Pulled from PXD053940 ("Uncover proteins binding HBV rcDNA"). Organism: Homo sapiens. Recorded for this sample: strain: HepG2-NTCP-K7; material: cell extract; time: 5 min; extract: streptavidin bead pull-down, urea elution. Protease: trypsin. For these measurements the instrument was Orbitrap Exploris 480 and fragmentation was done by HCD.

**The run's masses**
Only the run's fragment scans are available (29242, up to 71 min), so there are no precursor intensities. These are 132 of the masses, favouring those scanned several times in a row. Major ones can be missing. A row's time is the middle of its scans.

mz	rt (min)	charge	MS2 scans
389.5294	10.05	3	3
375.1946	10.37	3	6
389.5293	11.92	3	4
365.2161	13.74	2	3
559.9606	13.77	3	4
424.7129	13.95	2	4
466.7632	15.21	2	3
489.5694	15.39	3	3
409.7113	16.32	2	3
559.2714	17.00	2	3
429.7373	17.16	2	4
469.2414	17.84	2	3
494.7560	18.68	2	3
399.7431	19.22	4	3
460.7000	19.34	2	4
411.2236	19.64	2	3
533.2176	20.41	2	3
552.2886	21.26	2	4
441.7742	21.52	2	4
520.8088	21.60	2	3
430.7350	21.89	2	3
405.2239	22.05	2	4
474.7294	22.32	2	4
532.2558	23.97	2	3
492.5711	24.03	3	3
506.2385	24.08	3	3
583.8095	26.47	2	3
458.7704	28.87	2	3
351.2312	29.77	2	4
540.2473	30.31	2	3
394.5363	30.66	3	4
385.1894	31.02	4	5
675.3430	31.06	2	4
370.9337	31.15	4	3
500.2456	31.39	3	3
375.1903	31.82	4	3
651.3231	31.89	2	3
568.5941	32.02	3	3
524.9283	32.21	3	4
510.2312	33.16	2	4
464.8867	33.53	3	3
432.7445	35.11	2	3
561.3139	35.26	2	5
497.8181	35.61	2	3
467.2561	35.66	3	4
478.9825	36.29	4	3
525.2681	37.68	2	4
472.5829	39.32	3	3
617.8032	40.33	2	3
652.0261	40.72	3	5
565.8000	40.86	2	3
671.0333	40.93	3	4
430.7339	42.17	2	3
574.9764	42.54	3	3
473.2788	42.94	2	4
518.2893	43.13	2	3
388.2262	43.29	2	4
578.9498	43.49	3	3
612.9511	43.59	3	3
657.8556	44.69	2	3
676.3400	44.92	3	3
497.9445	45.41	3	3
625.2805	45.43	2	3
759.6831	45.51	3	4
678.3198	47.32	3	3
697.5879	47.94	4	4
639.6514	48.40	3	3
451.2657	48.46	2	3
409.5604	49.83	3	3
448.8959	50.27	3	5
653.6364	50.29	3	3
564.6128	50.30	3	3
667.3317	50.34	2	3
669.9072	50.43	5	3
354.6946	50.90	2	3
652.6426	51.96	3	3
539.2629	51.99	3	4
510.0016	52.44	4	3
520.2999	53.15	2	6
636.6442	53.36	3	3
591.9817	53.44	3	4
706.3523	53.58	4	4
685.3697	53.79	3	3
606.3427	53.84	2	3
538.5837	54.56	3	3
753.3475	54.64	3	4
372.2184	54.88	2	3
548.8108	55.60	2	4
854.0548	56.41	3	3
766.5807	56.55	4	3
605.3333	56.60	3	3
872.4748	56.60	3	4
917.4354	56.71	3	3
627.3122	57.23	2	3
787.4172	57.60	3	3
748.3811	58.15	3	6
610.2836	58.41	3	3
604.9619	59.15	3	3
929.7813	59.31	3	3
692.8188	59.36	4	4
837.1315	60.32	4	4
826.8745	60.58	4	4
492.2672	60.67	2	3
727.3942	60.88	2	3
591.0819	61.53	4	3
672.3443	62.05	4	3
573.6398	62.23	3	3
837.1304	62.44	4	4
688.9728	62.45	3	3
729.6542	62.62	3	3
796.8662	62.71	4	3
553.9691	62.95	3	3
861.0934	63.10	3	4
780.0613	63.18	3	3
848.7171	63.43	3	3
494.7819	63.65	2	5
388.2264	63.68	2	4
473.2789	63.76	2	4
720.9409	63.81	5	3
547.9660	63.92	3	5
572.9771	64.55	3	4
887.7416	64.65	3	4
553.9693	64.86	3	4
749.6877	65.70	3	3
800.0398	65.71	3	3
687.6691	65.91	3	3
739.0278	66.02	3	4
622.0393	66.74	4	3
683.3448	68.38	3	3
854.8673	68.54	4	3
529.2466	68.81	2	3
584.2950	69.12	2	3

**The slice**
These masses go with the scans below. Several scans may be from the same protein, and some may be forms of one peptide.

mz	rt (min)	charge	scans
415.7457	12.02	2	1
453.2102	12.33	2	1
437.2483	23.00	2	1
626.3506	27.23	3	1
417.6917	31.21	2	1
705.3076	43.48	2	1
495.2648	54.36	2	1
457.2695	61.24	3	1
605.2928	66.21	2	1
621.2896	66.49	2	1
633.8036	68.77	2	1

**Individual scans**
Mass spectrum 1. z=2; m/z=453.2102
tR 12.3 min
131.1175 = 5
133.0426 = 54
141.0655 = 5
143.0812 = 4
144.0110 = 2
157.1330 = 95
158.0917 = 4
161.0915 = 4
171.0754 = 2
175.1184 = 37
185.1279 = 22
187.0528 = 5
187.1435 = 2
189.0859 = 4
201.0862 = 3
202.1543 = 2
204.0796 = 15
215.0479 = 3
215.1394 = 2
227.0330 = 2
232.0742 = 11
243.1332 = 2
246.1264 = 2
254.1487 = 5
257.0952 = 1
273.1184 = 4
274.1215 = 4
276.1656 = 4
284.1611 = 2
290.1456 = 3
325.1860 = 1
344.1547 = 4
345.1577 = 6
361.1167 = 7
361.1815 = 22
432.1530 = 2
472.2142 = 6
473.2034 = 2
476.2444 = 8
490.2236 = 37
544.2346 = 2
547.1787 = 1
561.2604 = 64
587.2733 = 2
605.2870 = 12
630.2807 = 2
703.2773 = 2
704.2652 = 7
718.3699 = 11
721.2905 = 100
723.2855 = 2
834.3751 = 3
Ions assigned: y1 +R at 175.1184 | y2 +D at 290.1456 | y3 +A at 361.1815 | y4 +E at 490.2236 | y5 +A at 561.2604 | y6 +C[+57.0215] at 721.2905 | y7 +L at 834.3751 | b2 +AL at 185.1279 | b3 +C[+57.0215] at 345.1577 | y1-NH3 at 158.0917 | y2-NH3 at 273.1184 | y3-NH3 at 344.1547 | y4-H2O at 472.2142 | y5-NH3 at 544.2346 | y6-H2O at 703.2773 | y6-NH3 at 704.2652 | a2 at 157.1330 | internal AE at 201.0862 | internal C[+57.0215]A-CO at 204.0796 | internal C[+57.0215]A at 232.0742 | internal LC[+57.0215]-CO at 246.1264 | internal LC[+57.0215] at 274.1215 | internal C[+57.0215]AE at 361.1167 | internal C[+57.0215]AEA at 432.1530 | Imm-C(cam) at 133.0426
Peptide call: ALC[+57.0215]AEADR - very strong, 99%

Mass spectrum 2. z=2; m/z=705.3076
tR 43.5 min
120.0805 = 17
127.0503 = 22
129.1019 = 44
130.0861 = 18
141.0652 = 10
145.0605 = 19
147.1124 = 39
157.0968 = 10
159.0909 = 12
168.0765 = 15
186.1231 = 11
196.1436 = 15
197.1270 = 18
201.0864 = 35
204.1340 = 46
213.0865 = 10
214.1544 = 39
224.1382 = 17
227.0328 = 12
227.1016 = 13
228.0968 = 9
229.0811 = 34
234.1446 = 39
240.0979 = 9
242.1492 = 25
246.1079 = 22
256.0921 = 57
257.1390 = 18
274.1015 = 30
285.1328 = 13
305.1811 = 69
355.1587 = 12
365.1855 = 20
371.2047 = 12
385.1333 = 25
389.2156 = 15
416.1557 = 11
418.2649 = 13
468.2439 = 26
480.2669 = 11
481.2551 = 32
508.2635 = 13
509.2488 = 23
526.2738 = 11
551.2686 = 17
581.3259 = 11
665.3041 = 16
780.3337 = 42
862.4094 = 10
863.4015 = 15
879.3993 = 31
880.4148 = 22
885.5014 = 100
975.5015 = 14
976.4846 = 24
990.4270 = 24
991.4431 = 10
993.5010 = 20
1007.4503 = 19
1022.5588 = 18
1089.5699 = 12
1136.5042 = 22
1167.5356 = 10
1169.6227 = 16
Ions assigned: y1 +K at 147.1124 | y2 +S at 234.1446 | y3 +M at 365.1855 | y4 +W at 551.2686 | y5 +N at 665.3041 | y6 +D at 780.3337 | y7 +V at 879.3993 | y8 +Q at 1007.4503 | y9 +E at 1136.5042 | b2 +[+57.0215]-DT at 274.1015 | y1-H2O at 129.1019 | y1-NH3 at 130.0861 | y8-NH3 at 990.4270 | b2-H2O at 256.0921 | b3-H2O at 385.1333 | a1 at 145.0605 | a2 at 246.1079 | internal DNW at 416.1557 | Imm-W at 159.0909
Peptide call: [+57.0215]-DTEQVDNWMSK - very weak, 35%

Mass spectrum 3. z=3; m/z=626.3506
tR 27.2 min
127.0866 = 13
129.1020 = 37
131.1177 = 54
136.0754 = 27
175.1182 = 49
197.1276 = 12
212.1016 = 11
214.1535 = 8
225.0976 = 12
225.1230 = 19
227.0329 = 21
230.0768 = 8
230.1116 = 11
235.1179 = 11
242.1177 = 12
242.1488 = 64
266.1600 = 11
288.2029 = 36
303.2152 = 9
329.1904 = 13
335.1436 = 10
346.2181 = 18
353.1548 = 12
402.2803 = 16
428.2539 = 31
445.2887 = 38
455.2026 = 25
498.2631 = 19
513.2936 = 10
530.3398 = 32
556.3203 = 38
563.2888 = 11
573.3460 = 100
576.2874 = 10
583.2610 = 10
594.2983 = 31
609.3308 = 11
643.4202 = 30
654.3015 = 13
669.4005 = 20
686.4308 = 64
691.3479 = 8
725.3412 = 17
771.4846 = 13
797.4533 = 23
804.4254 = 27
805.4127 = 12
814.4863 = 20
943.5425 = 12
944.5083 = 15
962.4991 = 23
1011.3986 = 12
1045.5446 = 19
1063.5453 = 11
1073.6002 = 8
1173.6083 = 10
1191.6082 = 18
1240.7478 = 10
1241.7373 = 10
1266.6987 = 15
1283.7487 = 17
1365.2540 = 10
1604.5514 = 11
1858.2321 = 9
Ions assigned: y1 +R at 175.1182 | y2 +K[+43.0058] at 346.2181 | y3 +V at 445.2887 | y4 +Q at 573.3460 | y5 +I at 686.4308 | y6 +Q at 814.4863 | y9 +SAT at 1073.6002 | y11 +PL at 1283.7487 | b2 +LQ at 242.1488 | b5 +QSH at 594.2983 | b6 +P at 691.3479 | b7 +L at 804.4254 | b9 +SA at 962.4991 | b10 +T at 1063.5453 | b11 +Q at 1191.6082 | y2-NH3 at 329.1904 | y3-NH3 at 428.2539 | y4-NH3 at 556.3203 | y5-NH3 at 669.4005 | y6-NH3 at 797.4533 | y11-NH3 at 1266.6987 | b2-NH3 at 225.1230 | b5-H2O at 576.2874 | b10-H2O at 1045.5446 | b11-H2O at 1173.6083 | a2 at 214.1535 | internal TQ-H2O at 212.1016 | internal SH at 225.0976 | internal TQ at 230.1116 | internal HP at 235.1179 | internal QSH-H2O at 335.1436 | internal QSH at 353.1548
Peptide call: LQQSHPLSATQIQVK[+43.0058]R - strong, 90%

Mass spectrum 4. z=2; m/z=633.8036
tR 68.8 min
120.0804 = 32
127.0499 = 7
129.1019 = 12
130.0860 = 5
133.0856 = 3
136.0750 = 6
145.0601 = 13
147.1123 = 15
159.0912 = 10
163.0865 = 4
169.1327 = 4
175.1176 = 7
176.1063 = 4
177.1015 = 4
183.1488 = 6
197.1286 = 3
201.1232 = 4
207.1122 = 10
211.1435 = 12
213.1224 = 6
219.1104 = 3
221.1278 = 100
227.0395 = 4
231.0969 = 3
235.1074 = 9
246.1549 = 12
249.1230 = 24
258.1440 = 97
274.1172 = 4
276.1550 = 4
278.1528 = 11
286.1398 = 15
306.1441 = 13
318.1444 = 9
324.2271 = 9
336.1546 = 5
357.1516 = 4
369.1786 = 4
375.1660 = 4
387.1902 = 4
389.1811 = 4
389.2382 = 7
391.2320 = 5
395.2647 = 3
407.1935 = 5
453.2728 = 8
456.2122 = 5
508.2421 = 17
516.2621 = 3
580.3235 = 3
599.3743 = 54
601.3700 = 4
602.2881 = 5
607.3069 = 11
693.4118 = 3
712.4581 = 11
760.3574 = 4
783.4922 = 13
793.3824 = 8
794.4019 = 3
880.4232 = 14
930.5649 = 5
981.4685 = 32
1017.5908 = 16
Ions assigned: y1 +K at 147.1123 | y2 +M at 278.1528 | y3 +E at 407.1935 | y4 +T at 508.2421 | y5 +V at 607.3069 | y6 +W at 793.3824 | y7 +S at 880.4232 | y8 +T at 981.4685 | b2 +[+57.0215]-DL at 286.1398 | b3 +T at 387.1902 | y1-H2O at 129.1019 | y1-NH3 at 130.0860 | y3-H2O at 389.1811 | b3-H2O at 369.1786 | b4-H2O at 456.2122 | a1 at 145.0601 | a2 at 258.1440 | internal TSW at 375.1660 | Imm-W at 159.0912
Peptide call: [+57.0215]-DLTSWVTEMK - moderate, 65%

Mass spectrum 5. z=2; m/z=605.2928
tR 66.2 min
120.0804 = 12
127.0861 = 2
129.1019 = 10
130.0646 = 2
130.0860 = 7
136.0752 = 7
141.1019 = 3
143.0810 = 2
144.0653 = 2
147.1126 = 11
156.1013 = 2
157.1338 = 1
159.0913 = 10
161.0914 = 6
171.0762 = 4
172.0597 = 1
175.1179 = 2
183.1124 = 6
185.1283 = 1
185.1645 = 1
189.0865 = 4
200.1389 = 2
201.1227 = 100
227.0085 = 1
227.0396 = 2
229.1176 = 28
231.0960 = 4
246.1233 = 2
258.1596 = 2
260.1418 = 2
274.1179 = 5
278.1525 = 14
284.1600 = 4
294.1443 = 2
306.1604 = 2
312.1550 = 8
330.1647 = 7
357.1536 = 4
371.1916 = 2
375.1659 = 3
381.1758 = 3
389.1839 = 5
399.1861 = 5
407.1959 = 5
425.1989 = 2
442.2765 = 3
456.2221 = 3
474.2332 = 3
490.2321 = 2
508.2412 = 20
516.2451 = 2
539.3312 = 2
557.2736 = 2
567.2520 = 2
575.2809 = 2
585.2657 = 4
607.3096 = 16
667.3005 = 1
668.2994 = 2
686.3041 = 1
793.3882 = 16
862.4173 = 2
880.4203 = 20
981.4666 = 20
Ions assigned: y1 +K at 147.1126 | y2 +M at 278.1525 | y3 +E at 407.1959 | y4 +T at 508.2412 | y5 +V at 607.3096 | y6 +W at 793.3882 | y7 +S at 880.4203 | y8 +T at 981.4666 | b2 +DL at 229.1176 | b3 +T at 330.1647 | y1-H2O at 129.1019 | y1-NH3 at 130.0860 | y2-H2O at 260.1418 | y3-H2O at 389.1839 | y4-H2O at 490.2321 | y7-H2O at 862.4173 | b3-H2O at 312.1550 | b4-H2O at 399.1861 | b5-H2O at 585.2657 | a2 at 201.1227 | internal TS-CO at 161.0914 | internal TS-H2O at 171.0762 | internal TS at 189.0865 | internal TE at 231.0960 | internal SW-CO at 246.1233 | internal SW at 274.1179 | internal TSW-H2O at 357.1536 | internal TSW at 375.1659 | internal TSWV at 474.2332 | internal WVTE at 516.2451 | Imm-W at 159.0913
Peptide call: DLTSWVTEMK - very strong, 99%

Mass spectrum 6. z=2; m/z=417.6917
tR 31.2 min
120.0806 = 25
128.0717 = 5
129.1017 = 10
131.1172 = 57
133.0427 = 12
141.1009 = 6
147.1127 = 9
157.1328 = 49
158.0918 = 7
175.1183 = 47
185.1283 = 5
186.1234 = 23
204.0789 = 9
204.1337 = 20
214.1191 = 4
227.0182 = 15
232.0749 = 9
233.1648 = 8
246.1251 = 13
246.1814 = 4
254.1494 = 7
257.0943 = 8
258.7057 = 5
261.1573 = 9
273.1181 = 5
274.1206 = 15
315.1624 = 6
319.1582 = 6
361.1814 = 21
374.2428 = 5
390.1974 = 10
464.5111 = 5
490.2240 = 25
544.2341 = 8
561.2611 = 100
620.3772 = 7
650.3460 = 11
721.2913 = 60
Against scan 1, the neutral mass is about 71.04 Da lighter. Shared peaks include scan 1's y1, y3, y4, y5 and y6. Shifted by that mass: that scan's b3 to 274.1206 (b2 here).
Ions assigned: y1 +R at 175.1183 | y3 +AD at 361.1814 | y4 +E at 490.2240 | y5 +A at 561.2611 | y6 +C[+57.0215] at 721.2913 | b2 +LC[+57.0215] at 274.1206 | y1-NH3 at 158.0918 | y2-NH3 at 273.1181 | y5-NH3 at 544.2341 | a2 at 246.1251 | internal C[+57.0215]A-CO at 204.0789 | internal C[+57.0215]A at 232.0749 | Imm-C(cam) at 133.0427
Peptide call: LC[+57.0215]AEADR - very strong, 99%

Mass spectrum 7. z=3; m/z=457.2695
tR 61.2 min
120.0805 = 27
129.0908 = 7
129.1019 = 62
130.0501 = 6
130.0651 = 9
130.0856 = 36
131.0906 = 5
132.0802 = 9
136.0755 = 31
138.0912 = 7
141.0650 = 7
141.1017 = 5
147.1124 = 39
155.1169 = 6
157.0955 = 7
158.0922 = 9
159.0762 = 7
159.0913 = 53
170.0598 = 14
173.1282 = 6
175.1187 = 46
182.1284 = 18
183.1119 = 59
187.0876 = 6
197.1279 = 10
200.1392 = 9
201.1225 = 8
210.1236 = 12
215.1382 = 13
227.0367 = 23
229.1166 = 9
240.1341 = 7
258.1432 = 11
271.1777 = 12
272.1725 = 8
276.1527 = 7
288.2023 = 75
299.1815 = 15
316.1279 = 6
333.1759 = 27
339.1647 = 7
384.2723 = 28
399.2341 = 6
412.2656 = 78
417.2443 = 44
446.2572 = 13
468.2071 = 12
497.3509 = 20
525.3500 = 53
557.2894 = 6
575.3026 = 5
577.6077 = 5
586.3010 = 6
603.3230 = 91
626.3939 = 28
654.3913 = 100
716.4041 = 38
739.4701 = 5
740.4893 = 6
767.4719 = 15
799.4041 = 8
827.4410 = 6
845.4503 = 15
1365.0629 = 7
Ions assigned: y1 +R at 175.1187 | y2 +L at 288.2023 | y3 +E at 417.2443 | y4 +W at 603.3230 | y5 +L at 716.4041 | y6 +E at 845.4503 | b3 +RAA at 299.1815 | b4 +L at 412.2656 | b5 +L at 525.3500 | b6 +E at 654.3913 | b7 +L at 767.4719 | y1-NH3 at 158.0922 | y2-NH3 at 271.1777 | y3-H2O at 399.2341 | y4-NH3 at 586.3010 | y6-H2O at 827.4410 | a4 at 384.2723 | a5 at 497.3509 | a6 at 626.3939 | internal WE at 316.1279 | Imm-W at 159.0913
Peptide call: RAALLELWELR - very strong, 99%

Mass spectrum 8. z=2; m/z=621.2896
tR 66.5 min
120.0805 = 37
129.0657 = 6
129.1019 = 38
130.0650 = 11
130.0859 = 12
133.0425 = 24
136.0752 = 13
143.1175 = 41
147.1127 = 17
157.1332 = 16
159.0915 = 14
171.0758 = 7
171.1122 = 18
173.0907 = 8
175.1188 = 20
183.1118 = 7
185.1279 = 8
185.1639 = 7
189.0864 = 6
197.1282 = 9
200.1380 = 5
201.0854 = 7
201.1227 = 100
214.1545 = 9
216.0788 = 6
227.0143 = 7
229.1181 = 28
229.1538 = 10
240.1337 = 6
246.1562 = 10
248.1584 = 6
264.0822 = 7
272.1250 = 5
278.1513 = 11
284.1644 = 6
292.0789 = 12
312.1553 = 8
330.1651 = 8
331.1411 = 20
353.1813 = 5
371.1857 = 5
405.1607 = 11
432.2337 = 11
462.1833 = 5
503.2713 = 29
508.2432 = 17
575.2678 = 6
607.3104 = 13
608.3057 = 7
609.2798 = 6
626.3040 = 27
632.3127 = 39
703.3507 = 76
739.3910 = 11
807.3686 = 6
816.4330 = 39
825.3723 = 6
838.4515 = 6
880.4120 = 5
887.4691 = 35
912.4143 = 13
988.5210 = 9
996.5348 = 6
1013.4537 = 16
Against scan 5, the neutral mass is about 31.99 Da heavier. The peaks in common include scan 5's b2, b3, y1, y2, y4 and y5. Shifted by that mass: that scan's y6 to 825.3723, y7 to 912.4143, y8 to 1013.4537.
Ions assigned: y1 +K at 147.1127 | y2 +M at 278.1513 | y4 +TE at 508.2432 | y5 +V at 607.3104 | y6 +W[+31.9898] at 825.3723 | y7 +S at 912.4143 | y8 +T at 1013.4537 | b2 +DL at 229.1181 | b3 +T at 330.1651 | y1-H2O at 129.1019 | y1-NH3 at 130.0859 | y6-H2O at 807.3686 | b3-H2O at 312.1553 | a2 at 201.1227 | Imm-W at 159.0915
Peptide call: DLTSW[+31.9898]VTEMK - strong, 90%

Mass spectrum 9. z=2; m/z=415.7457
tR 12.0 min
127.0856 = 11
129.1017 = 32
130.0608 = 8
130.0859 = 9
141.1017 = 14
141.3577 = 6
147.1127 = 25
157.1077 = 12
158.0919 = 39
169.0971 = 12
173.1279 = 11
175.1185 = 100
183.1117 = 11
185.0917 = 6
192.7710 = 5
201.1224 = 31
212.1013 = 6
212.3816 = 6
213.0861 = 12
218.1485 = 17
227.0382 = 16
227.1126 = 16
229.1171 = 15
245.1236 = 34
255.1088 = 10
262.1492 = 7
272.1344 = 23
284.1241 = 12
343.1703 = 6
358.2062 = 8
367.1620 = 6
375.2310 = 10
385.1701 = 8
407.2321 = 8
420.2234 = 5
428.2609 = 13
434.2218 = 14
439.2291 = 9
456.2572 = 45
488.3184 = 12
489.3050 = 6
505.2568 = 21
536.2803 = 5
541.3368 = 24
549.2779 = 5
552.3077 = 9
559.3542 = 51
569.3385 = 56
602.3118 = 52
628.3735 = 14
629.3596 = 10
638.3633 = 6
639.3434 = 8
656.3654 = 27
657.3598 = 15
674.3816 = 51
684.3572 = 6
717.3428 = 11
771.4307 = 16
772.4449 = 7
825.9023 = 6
Ions assigned: y1 +R at 175.1185 | y2 +S at 262.1492 | y3 +L at 375.2310 | y4 +L at 488.3184 | y5 +A at 559.3542 | y6 +D at 674.3816 | b2 +RD at 272.1344 | b3 +A at 343.1703 | b4 +L at 456.2572 | b5 +L at 569.3385 | b6 +S at 656.3654 | y1-H2O at 157.1077 | y1-NH3 at 158.0919 | y2-NH3 at 245.1236 | y3-NH3 at 358.2062 | y5-H2O at 541.3368 | y6-NH3 at 657.3598 | b2-NH3 at 255.1088 | b4-NH3 at 439.2291 | b5-NH3 at 552.3077 | b6-H2O at 638.3633 | b6-NH3 at 639.3434 | a4 at 428.2609 | a6 at 628.3735 | parent-NH3++ at 407.2321 | internal LS-CO at 173.1279 | internal LS-H2O at 183.1117 | internal LS at 201.1224
Peptide call: RDALLSR - very strong, 99%

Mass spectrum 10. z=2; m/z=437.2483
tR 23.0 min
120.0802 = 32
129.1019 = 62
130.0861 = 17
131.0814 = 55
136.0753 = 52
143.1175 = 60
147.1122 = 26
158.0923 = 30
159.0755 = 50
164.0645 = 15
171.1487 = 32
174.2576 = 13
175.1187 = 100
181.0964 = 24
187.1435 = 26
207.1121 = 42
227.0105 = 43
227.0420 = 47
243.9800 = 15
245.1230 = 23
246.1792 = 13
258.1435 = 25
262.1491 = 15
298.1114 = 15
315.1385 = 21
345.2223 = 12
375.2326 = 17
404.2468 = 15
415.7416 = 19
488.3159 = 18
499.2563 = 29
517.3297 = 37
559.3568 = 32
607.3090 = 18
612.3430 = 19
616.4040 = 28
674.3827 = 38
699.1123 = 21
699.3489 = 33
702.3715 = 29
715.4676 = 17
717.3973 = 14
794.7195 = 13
Against scan 9, the neutral mass is about 43.01 Da heavier. The peaks in common include scan 9's y1, y2, y3, y4, y5 and y6. Moved by the same mass: scan 9's b2 to 315.1385, b4 to 499.2563, b5 to 612.3430.
Ions assigned: y1 +R at 175.1187 | y2 +S at 262.1491 | y3 +L at 375.2326 | y4 +L at 488.3159 | y5 +A at 559.3568 | y6 +D at 674.3827 | b2 +[+43.0058]-RD at 315.1385 | b4 +AL at 499.2563 | b5 +L at 612.3430 | y1-NH3 at 158.0923 | y2-NH3 at 245.1230 | b2-NH3 at 298.1114
Peptide call: [+43.0058]-RDALLSR - strong, 90%

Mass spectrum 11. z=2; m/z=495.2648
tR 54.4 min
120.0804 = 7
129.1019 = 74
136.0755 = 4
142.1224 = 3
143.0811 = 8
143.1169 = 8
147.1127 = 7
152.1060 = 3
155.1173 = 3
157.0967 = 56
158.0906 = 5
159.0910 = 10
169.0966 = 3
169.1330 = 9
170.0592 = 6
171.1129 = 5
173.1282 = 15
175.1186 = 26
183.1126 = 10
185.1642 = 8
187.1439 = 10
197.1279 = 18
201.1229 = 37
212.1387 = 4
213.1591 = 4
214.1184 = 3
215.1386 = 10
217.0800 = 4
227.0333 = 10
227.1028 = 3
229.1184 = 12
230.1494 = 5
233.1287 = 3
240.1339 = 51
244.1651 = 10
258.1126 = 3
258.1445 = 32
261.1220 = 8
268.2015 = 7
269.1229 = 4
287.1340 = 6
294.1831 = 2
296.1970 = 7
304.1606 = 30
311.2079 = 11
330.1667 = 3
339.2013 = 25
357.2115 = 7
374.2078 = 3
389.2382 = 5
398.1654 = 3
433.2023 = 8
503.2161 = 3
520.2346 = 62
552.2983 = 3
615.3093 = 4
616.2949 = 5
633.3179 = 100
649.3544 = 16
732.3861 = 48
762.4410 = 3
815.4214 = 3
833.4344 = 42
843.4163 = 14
Ions assigned: y1 +R at 175.1186 | y2 +E at 304.1606 | y3 +E at 433.2023 | y4 +S at 520.2346 | y5 +L at 633.3179 | y6 +V at 732.3861 | y7 +T at 833.4344 | b1 +[+43.0058]-L at 157.0967 | b2 +T at 258.1445 | b3 +V at 357.2115 | y1-NH3 at 158.0906 | y2-NH3 at 287.1340 | y5-H2O at 615.3093 | y5-NH3 at 616.2949 | b2-H2O at 240.1339 | b3-H2O at 339.2013 | a1 at 129.1019 | a2 at 230.1494 | internal TV-CO at 173.1282 | internal TV-H2O at 183.1126 | internal VL-CO at 185.1642 | internal TV at 201.1229 | internal VL at 213.1591 | internal SE at 217.0800 | internal LSE at 330.1667
Peptide call: [+43.0058]-LTVLSEER - strong, 90%

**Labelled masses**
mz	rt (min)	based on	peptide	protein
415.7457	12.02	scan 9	RDALLSR	SPTAN1
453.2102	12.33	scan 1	ALC[+57.0215]AEADR	SPTAN1
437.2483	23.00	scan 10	[+43.0058]-RDALLSR	SPTAN1
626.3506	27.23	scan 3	LQQSHPLSATQIQVK[+43.0058]R	SPTAN1
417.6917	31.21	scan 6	LC[+57.0215]AEADR	SPTAN1
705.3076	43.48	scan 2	[+57.0215]-DTEQVDNWMSK (only a guess)	SPTAN1, if the peptide is right
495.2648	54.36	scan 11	[+43.0058]-LTVLSEER	SPTAN1
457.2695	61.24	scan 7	RAALLELWELR	SPTAN1
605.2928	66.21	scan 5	DLTSWVTEMK	SPTAN1
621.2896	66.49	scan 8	DLTSW[+31.9898]VTEMK	SPTAN1
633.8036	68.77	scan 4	[+57.0215]-DLTSWVTEMK (uncertain)	SPTAN1, if the peptide is right

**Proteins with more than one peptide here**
- Scans 1, 3, 5, 6, 7, 8, 9, 10 and 11: 7 peptides of Spectrin alpha chain, non-erythrocytic 1 (SPTAN1, Q13813). These scans cover residues 313-336, 372-381, 442-459 and 548-554 of its 2472 residues. Scans 2 and 4 may belong here too.